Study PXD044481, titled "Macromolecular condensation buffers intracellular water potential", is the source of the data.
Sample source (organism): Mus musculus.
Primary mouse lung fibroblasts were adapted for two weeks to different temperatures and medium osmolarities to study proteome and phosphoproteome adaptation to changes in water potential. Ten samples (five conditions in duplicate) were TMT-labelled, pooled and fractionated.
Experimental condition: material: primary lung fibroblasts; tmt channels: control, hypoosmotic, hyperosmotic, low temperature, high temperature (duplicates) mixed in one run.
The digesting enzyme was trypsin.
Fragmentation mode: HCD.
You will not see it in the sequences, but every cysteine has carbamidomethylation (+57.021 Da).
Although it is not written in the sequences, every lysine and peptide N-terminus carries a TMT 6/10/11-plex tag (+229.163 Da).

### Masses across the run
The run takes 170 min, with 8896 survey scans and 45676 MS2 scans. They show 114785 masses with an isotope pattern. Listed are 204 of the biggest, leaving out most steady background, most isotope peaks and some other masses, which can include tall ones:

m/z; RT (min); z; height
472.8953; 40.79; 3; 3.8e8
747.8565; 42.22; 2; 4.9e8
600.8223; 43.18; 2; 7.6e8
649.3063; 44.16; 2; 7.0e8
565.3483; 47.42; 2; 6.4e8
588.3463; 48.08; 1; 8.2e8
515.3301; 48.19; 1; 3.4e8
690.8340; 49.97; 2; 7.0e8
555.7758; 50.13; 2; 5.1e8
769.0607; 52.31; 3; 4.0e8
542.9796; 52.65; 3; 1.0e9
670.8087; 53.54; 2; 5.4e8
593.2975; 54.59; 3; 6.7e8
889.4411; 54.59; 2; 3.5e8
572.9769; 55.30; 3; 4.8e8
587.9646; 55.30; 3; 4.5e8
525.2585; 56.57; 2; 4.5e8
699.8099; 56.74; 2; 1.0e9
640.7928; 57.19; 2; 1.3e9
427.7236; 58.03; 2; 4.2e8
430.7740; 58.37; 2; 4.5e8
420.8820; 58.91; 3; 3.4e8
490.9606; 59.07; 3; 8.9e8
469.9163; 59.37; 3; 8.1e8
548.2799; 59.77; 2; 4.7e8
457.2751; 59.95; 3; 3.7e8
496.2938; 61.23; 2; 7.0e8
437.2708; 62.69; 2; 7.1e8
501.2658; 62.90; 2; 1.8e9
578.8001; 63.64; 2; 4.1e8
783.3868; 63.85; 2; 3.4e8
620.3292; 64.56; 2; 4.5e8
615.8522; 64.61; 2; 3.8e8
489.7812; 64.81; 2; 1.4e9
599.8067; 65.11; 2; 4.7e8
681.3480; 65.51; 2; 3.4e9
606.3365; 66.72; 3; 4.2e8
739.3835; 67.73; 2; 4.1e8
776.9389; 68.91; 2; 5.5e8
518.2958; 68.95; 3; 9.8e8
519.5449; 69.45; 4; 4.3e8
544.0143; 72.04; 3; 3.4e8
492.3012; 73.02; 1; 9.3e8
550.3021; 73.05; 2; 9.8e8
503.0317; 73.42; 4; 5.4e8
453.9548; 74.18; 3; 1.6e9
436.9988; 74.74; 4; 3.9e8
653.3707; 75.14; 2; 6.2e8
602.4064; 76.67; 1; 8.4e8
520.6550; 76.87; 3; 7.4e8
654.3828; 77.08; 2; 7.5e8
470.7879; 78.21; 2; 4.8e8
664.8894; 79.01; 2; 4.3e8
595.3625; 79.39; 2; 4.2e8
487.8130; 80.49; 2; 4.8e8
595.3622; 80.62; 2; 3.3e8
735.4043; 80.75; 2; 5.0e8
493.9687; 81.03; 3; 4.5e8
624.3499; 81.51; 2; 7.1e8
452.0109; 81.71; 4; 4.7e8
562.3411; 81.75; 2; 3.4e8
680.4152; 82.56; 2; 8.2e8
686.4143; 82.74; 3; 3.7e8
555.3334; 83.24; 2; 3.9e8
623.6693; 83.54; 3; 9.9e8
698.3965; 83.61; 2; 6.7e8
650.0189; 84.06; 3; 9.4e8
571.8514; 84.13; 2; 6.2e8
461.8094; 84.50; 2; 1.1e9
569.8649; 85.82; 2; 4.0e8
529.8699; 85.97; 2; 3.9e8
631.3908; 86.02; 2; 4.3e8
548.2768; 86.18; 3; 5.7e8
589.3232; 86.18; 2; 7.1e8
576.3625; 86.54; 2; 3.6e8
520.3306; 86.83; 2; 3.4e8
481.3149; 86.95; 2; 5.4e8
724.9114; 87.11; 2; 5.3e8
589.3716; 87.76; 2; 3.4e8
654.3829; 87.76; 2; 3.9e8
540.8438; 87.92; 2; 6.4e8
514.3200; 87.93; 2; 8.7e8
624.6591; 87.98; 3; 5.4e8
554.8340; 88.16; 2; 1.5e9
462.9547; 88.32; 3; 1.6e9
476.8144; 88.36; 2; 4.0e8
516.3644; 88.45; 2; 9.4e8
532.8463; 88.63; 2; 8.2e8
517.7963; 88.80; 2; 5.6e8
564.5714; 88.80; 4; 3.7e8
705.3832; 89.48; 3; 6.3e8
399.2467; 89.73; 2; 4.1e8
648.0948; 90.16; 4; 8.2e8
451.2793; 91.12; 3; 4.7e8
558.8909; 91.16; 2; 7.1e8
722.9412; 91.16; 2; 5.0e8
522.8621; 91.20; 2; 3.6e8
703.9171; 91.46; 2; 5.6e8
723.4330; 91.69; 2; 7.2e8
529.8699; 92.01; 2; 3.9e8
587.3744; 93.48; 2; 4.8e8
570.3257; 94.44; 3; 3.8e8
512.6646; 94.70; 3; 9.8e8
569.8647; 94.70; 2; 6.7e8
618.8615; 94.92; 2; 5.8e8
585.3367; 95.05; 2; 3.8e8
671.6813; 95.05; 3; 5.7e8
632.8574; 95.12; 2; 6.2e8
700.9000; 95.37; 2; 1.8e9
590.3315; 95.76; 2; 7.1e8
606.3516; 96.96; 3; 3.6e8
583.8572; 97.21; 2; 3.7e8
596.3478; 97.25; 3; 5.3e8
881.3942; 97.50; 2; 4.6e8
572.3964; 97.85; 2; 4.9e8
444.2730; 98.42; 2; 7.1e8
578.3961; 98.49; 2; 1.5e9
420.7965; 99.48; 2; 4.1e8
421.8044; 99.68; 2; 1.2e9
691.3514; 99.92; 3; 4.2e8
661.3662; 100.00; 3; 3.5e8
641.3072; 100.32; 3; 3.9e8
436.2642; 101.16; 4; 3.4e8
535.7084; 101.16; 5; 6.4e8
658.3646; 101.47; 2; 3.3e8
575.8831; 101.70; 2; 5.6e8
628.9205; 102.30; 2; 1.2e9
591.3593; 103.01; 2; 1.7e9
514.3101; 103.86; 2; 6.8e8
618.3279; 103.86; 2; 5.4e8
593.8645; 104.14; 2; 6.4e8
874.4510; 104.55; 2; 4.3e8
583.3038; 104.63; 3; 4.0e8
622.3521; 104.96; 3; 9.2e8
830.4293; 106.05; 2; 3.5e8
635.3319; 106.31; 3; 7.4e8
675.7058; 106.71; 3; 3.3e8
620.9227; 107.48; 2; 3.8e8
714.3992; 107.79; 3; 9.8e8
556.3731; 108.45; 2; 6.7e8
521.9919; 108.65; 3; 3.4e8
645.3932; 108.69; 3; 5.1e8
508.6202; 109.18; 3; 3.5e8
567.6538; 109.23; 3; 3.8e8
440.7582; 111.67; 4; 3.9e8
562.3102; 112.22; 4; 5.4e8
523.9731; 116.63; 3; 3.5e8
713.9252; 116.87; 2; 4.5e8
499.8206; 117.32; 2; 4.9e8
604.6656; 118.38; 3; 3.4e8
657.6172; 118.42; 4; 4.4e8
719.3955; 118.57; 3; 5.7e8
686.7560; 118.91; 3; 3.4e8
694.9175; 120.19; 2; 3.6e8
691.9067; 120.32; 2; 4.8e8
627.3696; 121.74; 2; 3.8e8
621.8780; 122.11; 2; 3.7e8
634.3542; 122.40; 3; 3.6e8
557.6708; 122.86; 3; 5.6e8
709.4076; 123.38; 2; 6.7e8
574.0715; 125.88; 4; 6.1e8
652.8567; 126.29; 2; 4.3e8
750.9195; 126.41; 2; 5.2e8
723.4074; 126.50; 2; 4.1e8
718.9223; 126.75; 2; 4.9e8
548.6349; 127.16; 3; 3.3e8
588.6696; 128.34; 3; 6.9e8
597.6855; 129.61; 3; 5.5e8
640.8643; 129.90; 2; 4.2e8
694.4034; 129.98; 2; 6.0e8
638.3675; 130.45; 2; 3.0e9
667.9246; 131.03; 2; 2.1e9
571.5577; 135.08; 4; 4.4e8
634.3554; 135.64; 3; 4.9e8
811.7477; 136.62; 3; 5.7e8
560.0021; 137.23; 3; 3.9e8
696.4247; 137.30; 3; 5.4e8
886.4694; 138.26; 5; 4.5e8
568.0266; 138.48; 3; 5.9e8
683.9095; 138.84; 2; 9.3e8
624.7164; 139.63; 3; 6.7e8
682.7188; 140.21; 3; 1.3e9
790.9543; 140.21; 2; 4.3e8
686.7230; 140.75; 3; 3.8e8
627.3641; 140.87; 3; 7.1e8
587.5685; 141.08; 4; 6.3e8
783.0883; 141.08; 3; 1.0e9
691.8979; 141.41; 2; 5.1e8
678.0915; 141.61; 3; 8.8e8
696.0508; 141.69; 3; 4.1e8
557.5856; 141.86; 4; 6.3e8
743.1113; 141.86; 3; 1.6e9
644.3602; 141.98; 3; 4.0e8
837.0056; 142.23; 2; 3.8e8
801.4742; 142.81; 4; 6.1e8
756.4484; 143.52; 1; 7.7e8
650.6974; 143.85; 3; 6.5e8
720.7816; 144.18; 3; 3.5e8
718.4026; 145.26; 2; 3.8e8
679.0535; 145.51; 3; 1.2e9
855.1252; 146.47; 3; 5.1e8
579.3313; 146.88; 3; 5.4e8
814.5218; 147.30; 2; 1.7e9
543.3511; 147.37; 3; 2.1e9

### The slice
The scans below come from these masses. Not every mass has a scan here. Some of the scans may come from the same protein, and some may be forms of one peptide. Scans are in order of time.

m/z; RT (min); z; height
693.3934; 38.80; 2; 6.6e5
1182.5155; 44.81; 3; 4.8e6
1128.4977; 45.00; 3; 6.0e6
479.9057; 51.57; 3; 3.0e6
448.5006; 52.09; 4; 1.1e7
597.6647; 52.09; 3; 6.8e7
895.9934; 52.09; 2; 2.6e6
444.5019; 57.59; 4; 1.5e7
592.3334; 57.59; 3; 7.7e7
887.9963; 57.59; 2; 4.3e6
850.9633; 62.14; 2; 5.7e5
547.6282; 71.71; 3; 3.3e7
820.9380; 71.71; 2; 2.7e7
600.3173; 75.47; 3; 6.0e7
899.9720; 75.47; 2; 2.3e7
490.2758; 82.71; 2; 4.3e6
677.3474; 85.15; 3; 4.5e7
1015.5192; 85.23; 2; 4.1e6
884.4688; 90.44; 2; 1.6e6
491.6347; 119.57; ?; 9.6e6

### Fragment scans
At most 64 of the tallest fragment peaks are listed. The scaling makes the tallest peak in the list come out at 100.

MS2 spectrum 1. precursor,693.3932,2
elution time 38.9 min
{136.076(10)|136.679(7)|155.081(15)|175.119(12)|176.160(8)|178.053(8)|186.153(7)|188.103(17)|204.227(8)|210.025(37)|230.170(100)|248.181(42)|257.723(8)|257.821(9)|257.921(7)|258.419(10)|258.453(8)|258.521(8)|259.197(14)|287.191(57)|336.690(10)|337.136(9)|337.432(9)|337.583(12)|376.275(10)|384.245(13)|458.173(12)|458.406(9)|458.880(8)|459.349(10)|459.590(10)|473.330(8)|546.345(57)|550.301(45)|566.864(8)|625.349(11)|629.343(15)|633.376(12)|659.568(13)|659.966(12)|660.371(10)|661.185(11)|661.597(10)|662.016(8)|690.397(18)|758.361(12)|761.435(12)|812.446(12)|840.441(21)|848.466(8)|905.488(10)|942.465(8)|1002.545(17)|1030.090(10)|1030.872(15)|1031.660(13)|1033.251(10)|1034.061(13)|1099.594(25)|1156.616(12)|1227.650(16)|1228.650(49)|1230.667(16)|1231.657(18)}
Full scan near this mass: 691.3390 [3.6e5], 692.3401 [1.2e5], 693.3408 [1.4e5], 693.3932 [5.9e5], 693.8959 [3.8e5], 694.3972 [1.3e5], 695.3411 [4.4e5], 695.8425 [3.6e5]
Peak identities: 376.275 is y1, 546.345 is y3, 633.376 is y4, 690.397 is y5, 761.435 is y6, 848.466 is y7, 905.488 is y8, 1002.545 is y9, 1099.594 is y10, 550.301 is y10++, 287.191 is b1, 384.245 is b2, 625.349 is b5, 840.441 is b8, 259.197 is a1, 812.446 is a8, 230.170 is cleaved tag
Match: GPPGSAGSP[+15.9949]GK [75%]

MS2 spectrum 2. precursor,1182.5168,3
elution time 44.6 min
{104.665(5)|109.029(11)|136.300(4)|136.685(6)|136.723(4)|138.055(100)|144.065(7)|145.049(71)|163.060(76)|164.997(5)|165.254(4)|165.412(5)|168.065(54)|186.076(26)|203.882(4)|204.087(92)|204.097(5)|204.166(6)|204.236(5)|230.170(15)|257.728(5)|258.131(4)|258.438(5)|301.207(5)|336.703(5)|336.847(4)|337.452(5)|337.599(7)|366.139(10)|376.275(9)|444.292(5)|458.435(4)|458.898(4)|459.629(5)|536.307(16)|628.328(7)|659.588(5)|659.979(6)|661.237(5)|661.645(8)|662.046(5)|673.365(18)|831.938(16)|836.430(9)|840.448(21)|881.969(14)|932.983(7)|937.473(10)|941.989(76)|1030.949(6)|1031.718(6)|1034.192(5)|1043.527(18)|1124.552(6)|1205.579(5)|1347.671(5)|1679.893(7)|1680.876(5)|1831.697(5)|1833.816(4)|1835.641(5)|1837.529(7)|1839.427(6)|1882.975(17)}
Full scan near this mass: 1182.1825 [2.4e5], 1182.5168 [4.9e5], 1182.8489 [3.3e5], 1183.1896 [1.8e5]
Peak identities: 376.275 is y1, 536.307 is y2, 673.365 is y3, 836.430 is y4, 937.473 is y5, 301.207 is b1, 138.055 is oxonium HexNAc fragment, 144.065 is oxonium HexNAc fragment, 168.065 is oxonium HexNAc-2H2O, 186.076 is oxonium HexNAc-H2O, 204.087 is oxonium HexNAc, 366.139 is oxonium HexHexNAc, 628.328 is Y1+++, 840.448 is Y0++, 941.989 is Y1++, 1043.527 is Y2++, 1124.552 is Y3++, 1205.579 is Y4++, 1679.893 is Y0, 1882.975 is Y1, 230.170 is cleaved tag
Match: ASQN[+1864.6342]ITYHCK at M+1 [90%]

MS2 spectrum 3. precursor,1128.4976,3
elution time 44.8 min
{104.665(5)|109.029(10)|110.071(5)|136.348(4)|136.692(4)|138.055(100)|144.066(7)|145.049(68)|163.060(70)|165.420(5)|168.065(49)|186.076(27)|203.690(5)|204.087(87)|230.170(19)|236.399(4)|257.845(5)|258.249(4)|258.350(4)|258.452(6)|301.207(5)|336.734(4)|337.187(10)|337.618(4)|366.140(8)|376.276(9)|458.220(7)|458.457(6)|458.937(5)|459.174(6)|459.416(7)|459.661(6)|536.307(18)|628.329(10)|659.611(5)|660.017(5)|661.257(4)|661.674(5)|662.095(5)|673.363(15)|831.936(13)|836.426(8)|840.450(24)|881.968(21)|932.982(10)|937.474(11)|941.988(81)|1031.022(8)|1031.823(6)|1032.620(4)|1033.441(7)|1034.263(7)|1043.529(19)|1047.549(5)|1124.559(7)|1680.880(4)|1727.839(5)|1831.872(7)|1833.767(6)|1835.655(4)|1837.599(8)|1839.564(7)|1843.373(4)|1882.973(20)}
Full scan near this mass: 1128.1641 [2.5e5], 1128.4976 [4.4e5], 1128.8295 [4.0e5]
Peak identities: 376.276 is y1, 536.307 is y2, 673.363 is y3, 337.187 is y3++, 836.426 is y4, 937.474 is y5, 301.207 is b1, 138.055 is oxonium HexNAc fragment, 144.066 is oxonium HexNAc fragment, 168.065 is oxonium HexNAc-2H2O, 186.076 is oxonium HexNAc-H2O, 204.087 is oxonium HexNAc, 366.140 is oxonium HexHexNAc, 628.329 is Y1+++, 840.450 is Y0++, 941.988 is Y1++, 1043.529 is Y2++, 1124.559 is Y3++, 1882.973 is Y1, 110.071 is imm(H), 230.170 is cleaved tag
Match: ASQN[+1702.5813]ITYHCK at M+1 [90%]

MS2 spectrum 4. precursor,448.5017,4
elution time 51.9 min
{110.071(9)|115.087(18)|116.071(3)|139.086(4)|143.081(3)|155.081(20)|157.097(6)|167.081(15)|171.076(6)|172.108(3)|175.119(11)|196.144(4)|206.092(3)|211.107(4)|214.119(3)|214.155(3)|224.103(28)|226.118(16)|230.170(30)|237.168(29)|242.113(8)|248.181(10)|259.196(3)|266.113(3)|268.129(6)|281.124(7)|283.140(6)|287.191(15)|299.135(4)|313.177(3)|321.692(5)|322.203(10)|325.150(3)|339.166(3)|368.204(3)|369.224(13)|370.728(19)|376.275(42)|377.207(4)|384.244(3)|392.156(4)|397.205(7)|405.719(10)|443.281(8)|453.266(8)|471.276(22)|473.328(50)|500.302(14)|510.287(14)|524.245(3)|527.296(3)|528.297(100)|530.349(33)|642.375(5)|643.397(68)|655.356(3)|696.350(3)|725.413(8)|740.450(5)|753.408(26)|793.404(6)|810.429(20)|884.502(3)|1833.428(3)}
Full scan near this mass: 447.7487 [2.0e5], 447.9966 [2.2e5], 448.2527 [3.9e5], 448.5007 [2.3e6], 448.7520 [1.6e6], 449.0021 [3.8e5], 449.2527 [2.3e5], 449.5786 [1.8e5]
Peak identities: 376.275 is y1, 473.328 is y2, 237.168 is y2++, 530.349 is y3, 643.397 is y4, 322.203 is y4++, 740.450 is y5, 370.728 is y5++, 884.502 is y7, 287.191 is b1, 384.244 is b2, 471.276 is b3, 528.297 is b4, 753.408 is b6, 810.429 is b7, 453.266 is b3-H2O, 510.287 is b4-H2O, 793.404 is b7-NH3, 259.196 is a1, 443.281 is a3, 500.302 is a4, 725.413 is a6, 143.081 is internal-P[+15.9949]G-CO, 155.081 is internal-GP, 171.076 is internal-P[+15.9949]G, 211.107 is internal-PP[+15.9949], 224.103 is internal-PSG-H2O, 226.118 is internal-PQ, 242.113 is internal-PSG, 268.129 is internal-GPP[+15.9949], 283.140 is internal-GPQ, 299.135 is internal-GPSG, 325.150 is internal-GPP[+15.9949]G, 339.166 is internal-PSGP, 524.245 is internal-PSGPQG, 230.170 is cleaved tag
Match: GPSGPQGPSGPP[+15.9949]GPK [90%]

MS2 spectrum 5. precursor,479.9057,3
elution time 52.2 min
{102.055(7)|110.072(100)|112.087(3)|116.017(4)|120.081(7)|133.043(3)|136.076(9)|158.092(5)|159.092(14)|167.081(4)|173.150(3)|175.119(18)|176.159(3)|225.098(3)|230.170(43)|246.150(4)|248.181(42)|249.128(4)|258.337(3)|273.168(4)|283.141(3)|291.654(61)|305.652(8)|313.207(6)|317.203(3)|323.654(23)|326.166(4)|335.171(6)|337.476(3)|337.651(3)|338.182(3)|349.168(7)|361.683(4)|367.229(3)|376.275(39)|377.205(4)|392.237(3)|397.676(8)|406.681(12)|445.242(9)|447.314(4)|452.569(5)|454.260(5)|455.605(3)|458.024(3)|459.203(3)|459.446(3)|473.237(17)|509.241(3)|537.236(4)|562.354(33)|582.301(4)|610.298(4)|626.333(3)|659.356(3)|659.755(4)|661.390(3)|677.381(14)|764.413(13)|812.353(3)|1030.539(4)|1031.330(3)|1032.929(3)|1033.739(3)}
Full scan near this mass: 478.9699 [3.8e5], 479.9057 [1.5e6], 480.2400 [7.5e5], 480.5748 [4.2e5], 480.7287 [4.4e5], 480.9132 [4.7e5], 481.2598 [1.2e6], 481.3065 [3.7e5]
Peak identities: 376.275 is y1, 562.354 is y2, 677.381 is y3, 764.413 is y4, 377.205 is b1, 537.236 is b2, 337.651 is b3++, 273.168 is y2-NH3++, 473.237 is b2-CH4SO, 610.298 is b3-CH4SO, 812.353 is b5-CH4SO, 509.241 is a2, 110.072 is imm(H), 133.043 is imm(C(cam)), 159.092 is imm(W), 230.170 is cleaved tag
Match: M[+15.9949]CHSDWK [99%]

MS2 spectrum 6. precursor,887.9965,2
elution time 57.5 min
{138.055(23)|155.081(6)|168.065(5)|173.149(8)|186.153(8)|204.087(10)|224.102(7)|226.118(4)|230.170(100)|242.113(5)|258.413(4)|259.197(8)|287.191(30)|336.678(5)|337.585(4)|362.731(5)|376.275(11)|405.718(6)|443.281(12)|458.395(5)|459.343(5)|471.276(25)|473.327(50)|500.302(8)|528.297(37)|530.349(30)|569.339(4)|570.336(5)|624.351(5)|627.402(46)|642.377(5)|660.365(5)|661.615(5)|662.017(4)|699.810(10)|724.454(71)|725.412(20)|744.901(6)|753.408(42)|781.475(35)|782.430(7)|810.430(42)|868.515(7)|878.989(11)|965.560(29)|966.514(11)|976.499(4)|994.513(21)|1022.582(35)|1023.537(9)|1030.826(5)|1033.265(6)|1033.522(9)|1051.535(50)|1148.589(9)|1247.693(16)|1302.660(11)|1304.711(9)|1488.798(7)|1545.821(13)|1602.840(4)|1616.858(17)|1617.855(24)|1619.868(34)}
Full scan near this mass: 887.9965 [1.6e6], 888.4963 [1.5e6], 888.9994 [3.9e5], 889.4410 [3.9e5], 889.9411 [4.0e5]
Compared with scan 4, this peptide measures about 16.00 Da lighter. The peaks in common include scan 4's b1, b3, b4, b6, b7, y1, y2 and y3. Moved by the same mass: scan 4's y4 to 627.402, y5 to 724.454, y7 to 868.515.
Peak identities: 376.275 is y1, 473.327 is y2, 530.349 is y3, 627.402 is y4, 724.454 is y5, 781.475 is y6, 868.515 is y7, 965.560 is y8, 1022.582 is y9, 1247.693 is y11, 624.351 is y11++, 1304.711 is y12, 1488.798 is y14, 744.901 is y14++, 287.191 is b1, 471.276 is b3, 528.297 is b4, 753.408 is b6, 810.430 is b7, 994.513 is b9, 1051.535 is b10, 1148.589 is b11, 1302.660 is b13, 976.499 is b9-H2O, 1033.522 is b10-H2O, 259.197 is a1, 443.281 is a3, 500.302 is a4, 725.412 is a6, 782.430 is a7, 966.514 is a9, 1023.537 is a10, 878.989 is p-H2O++, 155.081 is internal-GP, 224.102 is internal-PSG-H2O, 226.118 is internal-PQ, 242.113 is internal-PSG, 230.170 is cleaved tag
Match: GPSGPQGPSGPPGPK [99%]

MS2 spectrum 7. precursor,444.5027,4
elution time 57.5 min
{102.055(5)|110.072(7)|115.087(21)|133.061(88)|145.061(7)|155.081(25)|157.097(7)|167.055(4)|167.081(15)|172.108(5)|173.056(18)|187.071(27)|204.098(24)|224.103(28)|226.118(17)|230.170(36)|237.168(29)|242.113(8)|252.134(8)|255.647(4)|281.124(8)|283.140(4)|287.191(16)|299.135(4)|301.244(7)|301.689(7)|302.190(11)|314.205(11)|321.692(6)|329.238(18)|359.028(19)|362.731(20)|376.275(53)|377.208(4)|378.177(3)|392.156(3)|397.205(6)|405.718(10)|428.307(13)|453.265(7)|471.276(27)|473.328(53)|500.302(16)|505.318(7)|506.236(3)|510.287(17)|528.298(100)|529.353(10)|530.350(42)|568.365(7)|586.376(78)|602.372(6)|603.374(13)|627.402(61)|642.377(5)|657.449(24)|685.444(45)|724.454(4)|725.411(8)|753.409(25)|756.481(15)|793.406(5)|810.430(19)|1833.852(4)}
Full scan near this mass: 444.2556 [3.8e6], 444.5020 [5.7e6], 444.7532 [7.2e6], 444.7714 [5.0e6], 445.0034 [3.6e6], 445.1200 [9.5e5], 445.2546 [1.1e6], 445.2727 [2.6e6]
The same neutral mass as scan 6, in a different charge state and at about the same time. The peaks in common include scan 6's b4, b6, b7, y1, y2, y3, y4 and y5.
Peak identities: 376.275 is y1, 473.328 is y2, 237.168 is y2++, 530.350 is y3, 627.402 is y4, 314.205 is y4++, 724.454 is y5, 362.731 is y5++, 287.191 is b1, 471.276 is b3, 528.298 is b4, 753.409 is b6, 810.430 is b7, 453.265 is b3-H2O, 510.287 is b4-H2O, 793.406 is b7-NH3, 500.302 is a4, 725.411 is a6, 145.061 is internal-SG, 155.081 is internal-GP, 224.103 is internal-PSG-H2O, 226.118 is internal-PQ, 242.113 is internal-PSG, 252.134 is internal-GPP, 283.140 is internal-GPQ, 299.135 is internal-GPSG, 230.170 is cleaved tag
Match: GPSGPQGPSGPPGPK [99%]

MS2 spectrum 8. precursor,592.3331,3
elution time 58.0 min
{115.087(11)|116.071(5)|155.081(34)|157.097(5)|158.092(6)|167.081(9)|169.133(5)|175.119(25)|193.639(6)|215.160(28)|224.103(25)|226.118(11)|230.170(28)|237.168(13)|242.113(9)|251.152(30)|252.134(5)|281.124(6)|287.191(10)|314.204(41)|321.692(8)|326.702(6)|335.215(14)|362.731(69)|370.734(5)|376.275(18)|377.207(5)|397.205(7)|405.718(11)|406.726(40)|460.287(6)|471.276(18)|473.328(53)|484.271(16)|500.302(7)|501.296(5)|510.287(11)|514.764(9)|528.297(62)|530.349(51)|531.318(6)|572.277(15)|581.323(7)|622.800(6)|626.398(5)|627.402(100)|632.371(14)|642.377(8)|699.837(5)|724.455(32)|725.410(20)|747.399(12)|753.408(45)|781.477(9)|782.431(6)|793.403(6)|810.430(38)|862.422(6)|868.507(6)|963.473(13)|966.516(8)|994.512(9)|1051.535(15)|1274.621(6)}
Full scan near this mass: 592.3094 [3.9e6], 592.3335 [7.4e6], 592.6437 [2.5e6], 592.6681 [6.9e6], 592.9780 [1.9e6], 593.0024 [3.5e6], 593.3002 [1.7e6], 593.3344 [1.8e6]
Same neutral mass as scan 6, in a different charge state. Recurring here: scan 6's b10, y1, y2, y3, y4, y5, y6 and y7.
Peak identities: 376.275 is y1, 473.328 is y2, 237.168 is y2++, 530.349 is y3, 627.402 is y4, 314.204 is y4++, 724.455 is y5, 362.731 is y5++, 781.477 is y6, 868.507 is y7, 287.191 is b1, 471.276 is b3, 528.297 is b4, 753.408 is b6, 810.430 is b7, 994.512 is b9, 1051.535 is b10, 510.287 is b4-H2O, 793.403 is b7-NH3, 500.302 is a4, 725.410 is a6, 782.431 is a7, 966.516 is a9, 155.081 is internal-GP, 224.103 is internal-PSG-H2O, 226.118 is internal-PQ, 242.113 is internal-PSG, 252.134 is internal-GPP, 230.170 is cleaved tag
Match: GPSGPQGPSGPPGPK [99%]
Probably mixed in: RDPVDTDDTATALR [z=3] - 175.119 is y1, 460.287 is y4, 501.296 is b2, 632.371 is y6, 747.399 is y7, 862.422 is y8, 963.473 is y9, 1274.621 is y12

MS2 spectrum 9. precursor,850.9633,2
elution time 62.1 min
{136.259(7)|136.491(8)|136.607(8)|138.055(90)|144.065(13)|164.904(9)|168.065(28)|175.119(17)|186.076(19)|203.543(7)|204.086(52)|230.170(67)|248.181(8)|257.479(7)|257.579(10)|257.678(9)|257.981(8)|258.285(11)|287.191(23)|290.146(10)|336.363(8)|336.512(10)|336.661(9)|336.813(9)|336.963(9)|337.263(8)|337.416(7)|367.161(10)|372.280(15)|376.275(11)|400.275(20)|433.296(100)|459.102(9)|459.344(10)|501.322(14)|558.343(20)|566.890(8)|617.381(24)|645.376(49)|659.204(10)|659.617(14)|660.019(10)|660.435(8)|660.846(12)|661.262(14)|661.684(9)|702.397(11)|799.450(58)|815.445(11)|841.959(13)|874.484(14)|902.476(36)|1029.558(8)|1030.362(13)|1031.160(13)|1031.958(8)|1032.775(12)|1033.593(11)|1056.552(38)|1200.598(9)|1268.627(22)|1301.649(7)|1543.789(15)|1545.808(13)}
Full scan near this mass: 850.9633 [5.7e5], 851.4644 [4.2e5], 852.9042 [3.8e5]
Peak identities: 376.275 is y1, 433.296 is y2, 702.397 is y5, 799.450 is y6, 1200.598 is y11, 1301.649 is y12, 287.191 is b1, 400.275 is b2, 501.322 is b3, 558.343 is b4, 645.376 is b5, 815.445 is b7, 902.476 is b8, 1056.552 is b10, 1268.627 is b12, 372.280 is a2, 617.381 is a5, 874.484 is a8, 841.959 is p-H2O++, 367.161 is internal-PGPD, 230.170 is cleaved tag
Match: GLTGSP[+15.9949]GSPGPDGK [70%]

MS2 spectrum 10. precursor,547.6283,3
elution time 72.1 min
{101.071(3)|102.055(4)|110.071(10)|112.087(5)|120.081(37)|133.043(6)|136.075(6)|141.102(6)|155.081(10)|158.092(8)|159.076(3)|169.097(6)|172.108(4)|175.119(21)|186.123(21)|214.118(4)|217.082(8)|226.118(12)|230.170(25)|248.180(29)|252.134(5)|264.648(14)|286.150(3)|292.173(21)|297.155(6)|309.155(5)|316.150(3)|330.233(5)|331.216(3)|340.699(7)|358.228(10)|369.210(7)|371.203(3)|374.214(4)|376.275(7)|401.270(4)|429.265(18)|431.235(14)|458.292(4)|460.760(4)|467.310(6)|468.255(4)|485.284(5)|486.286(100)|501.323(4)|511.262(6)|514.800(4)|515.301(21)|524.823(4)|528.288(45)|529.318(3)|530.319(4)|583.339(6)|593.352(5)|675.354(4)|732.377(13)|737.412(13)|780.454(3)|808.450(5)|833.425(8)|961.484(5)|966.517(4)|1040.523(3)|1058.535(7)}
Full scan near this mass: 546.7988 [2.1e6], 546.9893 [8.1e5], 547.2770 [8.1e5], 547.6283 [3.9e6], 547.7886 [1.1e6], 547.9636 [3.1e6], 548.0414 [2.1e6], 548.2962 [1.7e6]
Peak identities: 175.119 is y1, 374.214 is y4, 431.235 is y5, 528.288 is y6, 264.648 is y6++, 675.354 is y7, 732.377 is y8, 833.425 is y9, 961.484 is y11, 1058.535 is y12, 358.228 is b2, 429.265 is b3, 486.286 is b4, 583.339 is b5, 737.412 is b7, 808.450 is b8, 966.517 is b10, 158.092 is y1-NH3, 286.150 is y3-NH3, 511.262 is y6-NH3, 1040.523 is y12-H2O, 330.233 is a2, 401.270 is a3, 458.292 is a4, 780.454 is a8, 155.081 is internal-GP, 159.076 is internal-TG, 226.118 is internal-AGP, 252.134 is internal-GPP, 297.155 is internal-AAGP, 309.155 is internal-GPPG, 112.087 is imm(R-NH3), 120.081 is imm(F), 230.170 is cleaved tag
Match: GAAGPPGATGFPGAAGR [99%]

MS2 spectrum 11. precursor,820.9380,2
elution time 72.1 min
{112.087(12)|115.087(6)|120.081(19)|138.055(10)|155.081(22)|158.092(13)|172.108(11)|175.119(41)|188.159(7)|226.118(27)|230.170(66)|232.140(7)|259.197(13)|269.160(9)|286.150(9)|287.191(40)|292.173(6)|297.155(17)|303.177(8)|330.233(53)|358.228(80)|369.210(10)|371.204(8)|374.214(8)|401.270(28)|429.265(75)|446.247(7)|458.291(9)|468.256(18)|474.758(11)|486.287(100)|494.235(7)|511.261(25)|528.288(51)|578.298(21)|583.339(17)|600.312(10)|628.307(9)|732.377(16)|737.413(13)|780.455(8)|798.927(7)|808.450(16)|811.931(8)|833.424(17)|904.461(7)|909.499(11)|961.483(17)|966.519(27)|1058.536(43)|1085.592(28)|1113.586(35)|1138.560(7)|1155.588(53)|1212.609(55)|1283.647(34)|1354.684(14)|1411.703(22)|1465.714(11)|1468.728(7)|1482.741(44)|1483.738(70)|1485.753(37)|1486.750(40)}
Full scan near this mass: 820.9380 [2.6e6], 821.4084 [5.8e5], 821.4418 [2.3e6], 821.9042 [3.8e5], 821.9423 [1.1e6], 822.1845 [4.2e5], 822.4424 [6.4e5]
Same neutral mass as scan 10, in a different charge state and at about the same time. The peaks in common include scan 10's b10, y1, y4, y6, y8, y9, y11 and y12.
Peak identities: 175.119 is y1, 232.140 is y2, 303.177 is y3, 374.214 is y4, 528.288 is y6, 732.377 is y8, 833.424 is y9, 904.461 is y10, 961.483 is y11, 1058.536 is y12, 1155.588 is y13, 578.298 is y13++, 1212.609 is y14, 1283.647 is y15, 1354.684 is y16, 287.191 is b1, 358.228 is b2, 429.265 is b3, 486.287 is b4, 583.339 is b5, 737.413 is b7, 808.450 is b8, 909.499 is b9, 966.519 is b10, 1113.586 is b11, 158.092 is y1-NH3, 286.150 is y3-NH3, 511.261 is y6-NH3, 1138.560 is y13-NH3, 259.197 is a1, 330.233 is a2, 401.270 is a3, 458.291 is a4, 780.455 is a8, 1085.592 is a11, 811.931 is p-H2O++, 155.081 is internal-GP, 226.118 is internal-AGP, 297.155 is internal-AAGP, 112.087 is imm(R-NH3), 120.081 is imm(F), 230.170 is cleaved tag
Match: GAAGPPGATGFPGAAGR [99%]

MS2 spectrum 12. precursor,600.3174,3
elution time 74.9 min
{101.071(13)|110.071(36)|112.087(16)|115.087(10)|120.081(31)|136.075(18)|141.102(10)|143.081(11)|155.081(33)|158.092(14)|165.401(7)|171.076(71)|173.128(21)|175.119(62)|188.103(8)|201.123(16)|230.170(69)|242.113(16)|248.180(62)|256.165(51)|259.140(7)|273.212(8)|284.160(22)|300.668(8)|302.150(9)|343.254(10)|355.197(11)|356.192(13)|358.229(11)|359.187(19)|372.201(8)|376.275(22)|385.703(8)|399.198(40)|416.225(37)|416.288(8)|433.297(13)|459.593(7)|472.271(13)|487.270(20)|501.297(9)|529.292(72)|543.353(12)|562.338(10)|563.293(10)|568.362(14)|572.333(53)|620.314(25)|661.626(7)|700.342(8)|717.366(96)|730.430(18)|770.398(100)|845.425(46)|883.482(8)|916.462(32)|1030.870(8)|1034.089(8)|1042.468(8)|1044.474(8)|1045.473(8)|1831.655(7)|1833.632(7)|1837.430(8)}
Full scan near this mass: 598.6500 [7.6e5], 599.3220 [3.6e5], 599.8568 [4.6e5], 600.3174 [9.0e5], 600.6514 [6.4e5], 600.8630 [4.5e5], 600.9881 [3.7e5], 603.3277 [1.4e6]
Peak identities: 175.119 is y1, 416.225 is y4, 563.293 is y5, 620.314 is y6, 717.366 is y7, 359.187 is y7++, 845.425 is y9, 916.462 is y10, 358.229 is b2, 472.271 is b3, 529.292 is b4, 770.398 is b7, 883.482 is b8, 158.092 is y1-NH3, 399.198 is y4-NH3, 302.150 is y6-NH3++, 700.342 is y7-NH3, 501.297 is a4, 143.081 is internal-P[+15.9949]G-CO, 155.081 is internal-PG, 171.076 is internal-P[+15.9949]G, 242.113 is internal-GAP[+15.9949], 284.160 is internal-P[+15.9949]GI, 355.197 is internal-AP[+15.9949]GI, 112.087 is imm(R-NH3), 120.081 is imm(F), 230.170 is cleaved tag
Match: GANGAP[+15.9949]GIAGAPGFP[+15.9949]GAR [75%]

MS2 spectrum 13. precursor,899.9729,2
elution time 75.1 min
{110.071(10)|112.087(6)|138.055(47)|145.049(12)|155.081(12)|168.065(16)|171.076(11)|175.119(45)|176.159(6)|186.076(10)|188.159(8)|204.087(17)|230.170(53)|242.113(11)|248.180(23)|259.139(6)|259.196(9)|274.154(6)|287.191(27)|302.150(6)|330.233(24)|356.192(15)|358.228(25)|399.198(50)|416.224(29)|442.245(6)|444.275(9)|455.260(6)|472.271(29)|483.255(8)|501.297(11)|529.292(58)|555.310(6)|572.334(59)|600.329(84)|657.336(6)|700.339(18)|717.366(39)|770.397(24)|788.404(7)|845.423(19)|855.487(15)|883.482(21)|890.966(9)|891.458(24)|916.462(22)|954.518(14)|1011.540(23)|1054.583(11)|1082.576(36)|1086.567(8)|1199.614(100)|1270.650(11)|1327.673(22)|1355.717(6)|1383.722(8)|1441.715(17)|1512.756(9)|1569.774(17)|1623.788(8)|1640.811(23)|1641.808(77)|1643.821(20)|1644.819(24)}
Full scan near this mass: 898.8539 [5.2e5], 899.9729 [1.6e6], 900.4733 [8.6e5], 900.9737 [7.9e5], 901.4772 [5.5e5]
Peak identities: 175.119 is y1, 416.224 is y4, 717.366 is y7, 788.404 is y8, 845.423 is y9, 916.462 is y10, 1086.567 is y12, 1199.614 is y13, 1270.650 is y14, 1327.673 is y15, 1441.715 is y16, 1512.756 is y17, 287.191 is b1, 358.228 is b2, 472.271 is b3, 529.292 is b4, 600.329 is b5, 770.397 is b7, 883.482 is b8, 954.518 is b9, 1011.540 is b10, 1082.576 is b11, 1383.722 is b14, 399.198 is y4-NH3, 700.339 is y7-NH3, 259.196 is a1, 330.233 is a2, 444.275 is a3, 501.297 is a4, 572.334 is a5, 855.487 is a8, 1054.583 is a11, 1355.717 is a14, 890.966 is p-H2O++, 891.458 is p-NH3++, 155.081 is internal-PG, 171.076 is internal-P[+15.9949]G, 242.113 is internal-GAP[+15.9949], 302.150 is internal-PGF, 483.255 is internal-P[+15.9949]GIAGA, 112.087 is imm(R-NH3), 230.170 is cleaved tag
Match: GANGAP[+15.9949]GIAGAPGFP[+15.9949]GAR [75%]

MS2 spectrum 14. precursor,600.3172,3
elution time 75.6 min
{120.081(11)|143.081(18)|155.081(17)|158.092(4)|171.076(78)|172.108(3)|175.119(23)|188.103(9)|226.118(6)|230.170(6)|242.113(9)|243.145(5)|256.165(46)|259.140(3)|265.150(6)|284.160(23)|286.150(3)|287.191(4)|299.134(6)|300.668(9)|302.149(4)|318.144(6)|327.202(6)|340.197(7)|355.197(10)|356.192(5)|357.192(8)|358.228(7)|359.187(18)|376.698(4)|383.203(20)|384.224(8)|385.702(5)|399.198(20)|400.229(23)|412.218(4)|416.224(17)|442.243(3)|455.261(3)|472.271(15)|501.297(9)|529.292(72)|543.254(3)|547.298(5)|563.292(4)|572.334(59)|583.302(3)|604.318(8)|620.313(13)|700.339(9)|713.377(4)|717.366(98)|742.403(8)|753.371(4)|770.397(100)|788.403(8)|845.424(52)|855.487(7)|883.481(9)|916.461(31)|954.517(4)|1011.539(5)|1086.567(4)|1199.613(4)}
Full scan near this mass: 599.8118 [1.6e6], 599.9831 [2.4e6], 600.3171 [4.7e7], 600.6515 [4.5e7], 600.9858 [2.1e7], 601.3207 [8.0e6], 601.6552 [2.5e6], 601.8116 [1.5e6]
Peak identities: 175.119 is y1, 416.224 is y4, 563.292 is y5, 620.313 is y6, 717.366 is y7, 359.187 is y7++, 788.403 is y8, 845.424 is y9, 916.461 is y10, 1086.567 is y12, 1199.613 is y13, 287.191 is b1, 358.228 is b2, 472.271 is b3, 529.292 is b4, 713.377 is b6, 770.397 is b7, 883.481 is b8, 954.517 is b9, 1011.539 is b10, 158.092 is y1-NH3, 286.150 is y3-NH3, 399.198 is y4-NH3, 302.149 is y6-NH3++, 700.339 is y7-NH3, 583.302 is b5-NH3, 753.371 is b7-NH3, 501.297 is a4, 742.403 is a7, 855.487 is a8, 143.081 is internal-P[+15.9949]G-CO, 155.081 is internal-PG, 171.076 is internal-P[+15.9949]G, 226.118 is internal-GAP, 242.113 is internal-GAP[+15.9949], 284.160 is internal-P[+15.9949]GI, 299.134 is internal-GAP[+15.9949]G, 318.144 is internal-GFP[+15.9949], 355.197 is internal-AP[+15.9949]GI, 412.218 is internal-P[+15.9949]GIAG, 543.254 is internal-PGFP[+15.9949]GA, 120.081 is imm(F), 230.170 is cleaved tag
Match: GANGAP[+15.9949]GIAGAPGFP[+15.9949]GAR [50%]; GANGAP[+15.9949]GIAGAP[+15.9949]GFPGAR [25%]

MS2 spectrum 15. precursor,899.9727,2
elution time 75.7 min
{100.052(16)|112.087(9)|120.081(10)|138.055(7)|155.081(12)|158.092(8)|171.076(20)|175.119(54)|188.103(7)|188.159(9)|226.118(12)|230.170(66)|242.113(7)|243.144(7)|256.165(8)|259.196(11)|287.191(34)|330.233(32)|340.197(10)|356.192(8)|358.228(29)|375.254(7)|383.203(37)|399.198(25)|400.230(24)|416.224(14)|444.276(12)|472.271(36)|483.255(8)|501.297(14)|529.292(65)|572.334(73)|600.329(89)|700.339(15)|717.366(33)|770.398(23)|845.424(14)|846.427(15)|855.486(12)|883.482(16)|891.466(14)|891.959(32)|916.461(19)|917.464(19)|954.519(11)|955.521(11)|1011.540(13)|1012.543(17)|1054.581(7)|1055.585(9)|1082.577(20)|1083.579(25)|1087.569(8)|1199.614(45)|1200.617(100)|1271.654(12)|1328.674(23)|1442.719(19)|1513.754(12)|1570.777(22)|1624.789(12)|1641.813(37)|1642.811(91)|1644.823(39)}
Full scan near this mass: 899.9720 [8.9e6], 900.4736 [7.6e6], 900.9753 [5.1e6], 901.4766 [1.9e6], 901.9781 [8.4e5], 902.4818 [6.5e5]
Peak identities: 175.119 is y1, 416.224 is y4, 717.366 is y7, 845.424 is y9, 916.461 is y10, 1199.614 is y13, 287.191 is b1, 358.228 is b2, 472.271 is b3, 529.292 is b4, 600.329 is b5, 770.398 is b7, 883.482 is b8, 954.519 is b9, 1011.540 is b10, 1082.577 is b11, 158.092 is y1-NH3, 399.198 is y4-NH3, 700.339 is y7-NH3, 259.196 is a1, 330.233 is a2, 444.276 is a3, 501.297 is a4, 572.334 is a5, 855.486 is a8, 1054.581 is a11, 891.466 is p-NH3++, 155.081 is internal-PG, 171.076 is internal-P[+15.9949]G, 226.118 is internal-GAP, 242.113 is internal-GAP[+15.9949], 483.255 is internal-P[+15.9949]GIAGA, 112.087 is imm(R-NH3), 120.081 is imm(F), 230.170 is cleaved tag, 846.427 is y9 iso1, 917.464 is y10 iso1, 955.521 is b9 iso1, 1012.543 is b10 iso1, 1055.585 is a11 iso1, 1083.579 is b11 iso1
Match: GANGAP[+15.9949]GIAGAPGFP[+15.9949]GAR [45%]; GANGAP[+15.9949]GIAGAP[+15.9949]GFPGAR [30%]

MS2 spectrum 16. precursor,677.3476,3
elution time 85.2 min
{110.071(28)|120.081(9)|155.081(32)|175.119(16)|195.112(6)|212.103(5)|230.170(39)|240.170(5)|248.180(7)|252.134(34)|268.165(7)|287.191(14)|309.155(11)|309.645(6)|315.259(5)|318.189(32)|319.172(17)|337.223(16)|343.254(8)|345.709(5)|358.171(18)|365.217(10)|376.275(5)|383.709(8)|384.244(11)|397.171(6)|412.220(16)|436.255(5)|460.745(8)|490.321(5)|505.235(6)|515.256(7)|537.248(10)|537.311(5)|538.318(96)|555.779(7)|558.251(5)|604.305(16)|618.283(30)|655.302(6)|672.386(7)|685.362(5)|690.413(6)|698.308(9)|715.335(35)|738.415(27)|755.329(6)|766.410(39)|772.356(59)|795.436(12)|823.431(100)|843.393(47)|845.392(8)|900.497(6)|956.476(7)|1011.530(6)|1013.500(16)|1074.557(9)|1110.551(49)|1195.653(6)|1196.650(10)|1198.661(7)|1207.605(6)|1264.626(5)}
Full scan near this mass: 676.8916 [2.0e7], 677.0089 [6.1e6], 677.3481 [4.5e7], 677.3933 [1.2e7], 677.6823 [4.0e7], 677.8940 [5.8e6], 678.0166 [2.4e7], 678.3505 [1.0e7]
Peak identities: 175.119 is y1, 319.172 is y3, 505.235 is y5, 618.283 is y6, 309.645 is y6++, 715.335 is y7, 358.171 is y7++, 772.356 is y8, 843.393 is y9, 956.476 is y10, 1013.500 is y11, 1110.551 is y12, 555.779 is y12++, 1207.605 is y13, 604.305 is y13++, 1264.626 is y14, 287.191 is b1, 384.244 is b2, 538.318 is b4, 766.410 is b6, 823.431 is b7, 1074.557 is b10, 698.308 is y7-NH3, 755.329 is y8-NH3, 738.415 is a6, 795.436 is a7, 155.081 is internal-PG, 195.112 is internal-PP, 252.134 is internal-PPG, 268.165 is internal-PGL, 309.155 is internal-GPPG, 365.217 is internal-PPGL, 397.171 is internal-PP[+15.9949]GE, 436.255 is internal-PPGLA, 537.248 is internal-PPGPMG, 230.170 is cleaved tag
Match: GPPGPMGPPGLAGPP[+15.9949]GESGR [90%]

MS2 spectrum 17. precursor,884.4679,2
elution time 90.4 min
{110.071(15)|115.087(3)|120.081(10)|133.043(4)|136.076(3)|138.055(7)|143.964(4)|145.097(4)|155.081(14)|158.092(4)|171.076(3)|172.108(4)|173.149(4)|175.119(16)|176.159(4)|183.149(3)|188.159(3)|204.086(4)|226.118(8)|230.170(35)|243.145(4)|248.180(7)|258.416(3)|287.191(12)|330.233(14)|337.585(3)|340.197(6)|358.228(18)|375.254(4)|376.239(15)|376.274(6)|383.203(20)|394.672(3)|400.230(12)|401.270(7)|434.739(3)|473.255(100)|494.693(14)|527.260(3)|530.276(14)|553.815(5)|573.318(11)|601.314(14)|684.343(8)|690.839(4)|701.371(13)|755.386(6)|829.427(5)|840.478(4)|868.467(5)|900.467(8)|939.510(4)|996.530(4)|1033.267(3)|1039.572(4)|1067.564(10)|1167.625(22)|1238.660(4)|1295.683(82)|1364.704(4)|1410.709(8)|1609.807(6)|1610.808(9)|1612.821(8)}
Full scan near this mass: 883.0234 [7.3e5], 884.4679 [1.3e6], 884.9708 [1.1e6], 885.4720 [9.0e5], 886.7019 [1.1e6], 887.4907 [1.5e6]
Peak identities: 175.119 is y1, 400.230 is y4, 701.371 is y7, 829.427 is y9, 900.467 is y10, 1167.625 is y13, 1238.660 is y14, 1295.683 is y15, 1410.709 is y16, 287.191 is b1, 358.228 is b2, 473.255 is b3, 530.276 is b4, 601.314 is b5, 755.386 is b7, 868.467 is b8, 939.510 is b9, 996.530 is b10, 1067.564 is b11, 158.092 is y1-NH3, 383.203 is y4-NH3, 684.343 is y7-NH3, 330.233 is a2, 573.318 is a5, 840.478 is a8, 1039.572 is a11, 155.081 is internal-PG, 226.118 is internal-GAP, 527.260 is internal-PGFPGA, 120.081 is imm(F), 230.170 is cleaved tag
Match: GAN[+0.9840]GAPGIAGAPGFPGAR [99%]

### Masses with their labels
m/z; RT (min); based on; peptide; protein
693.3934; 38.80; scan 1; GPPGSAGSP[+15.9949]GK (uncertain); Col1a1, if the peptide is right
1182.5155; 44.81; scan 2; ASQN[+1864.6342]ITYHCK at M+1; Col1a1 (or a close relative)
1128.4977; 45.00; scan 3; ASQN[+1702.5813]ITYHCK at M+1; Col1a1 (or a close relative)
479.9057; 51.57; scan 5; M[+15.9949]CHSDWK; Col1a1
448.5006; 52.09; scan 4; GPSGPQGPSGPP[+15.9949]GPK; Col1a1
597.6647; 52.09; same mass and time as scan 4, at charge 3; GPSGPQGPSGPP[+15.9949]GPK; Col1a1
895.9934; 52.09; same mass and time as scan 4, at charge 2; GPSGPQGPSGPP[+15.9949]GPK; Col1a1
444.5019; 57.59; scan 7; GPSGPQGPSGPPGPK; Col1a1
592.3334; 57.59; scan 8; GPSGPQGPSGPPGPK; Col1a1
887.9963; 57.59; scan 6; GPSGPQGPSGPPGPK; Col1a1
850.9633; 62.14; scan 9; GLTGSP[+15.9949]GSPGPDGK (uncertain); Col1a1, if the peptide is right
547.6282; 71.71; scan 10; GAAGPPGATGFPGAAGR; Col1a1
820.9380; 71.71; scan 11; GAAGPPGATGFPGAAGR; Col1a1
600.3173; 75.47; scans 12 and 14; GANGAP[+15.9949]GIAGAPGFP[+15.9949]GAR (uncertain); Col1a1, if the peptide is right
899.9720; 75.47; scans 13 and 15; GANGAP[+15.9949]GIAGAPGFP[+15.9949]GAR (uncertain); Col1a1, if the peptide is right
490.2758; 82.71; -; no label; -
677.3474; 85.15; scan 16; GPPGPMGPPGLAGPP[+15.9949]GESGR; Col1a1
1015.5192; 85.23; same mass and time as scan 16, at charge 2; GPPGPMGPPGLAGPP[+15.9949]GESGR; Col1a1
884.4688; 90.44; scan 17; GAN[+0.9840]GAPGIAGAPGFPGAR; Col1a1
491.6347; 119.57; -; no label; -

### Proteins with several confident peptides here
- Scans 2, 3, 4, 5, 6, 7, 8, 10, 11, 16 and 17: 6 peptides of Collagen alpha-1(I) chain (Col1a1, P11087). These scans cover residues 387-419, 855-871, 984-1003, 1253-1259 and 1351-1360 of its 1453 residues. 1 of the peptides could also come from a close relative. Scans 1, 9, 12, 13, 14 and 15 may belong here too.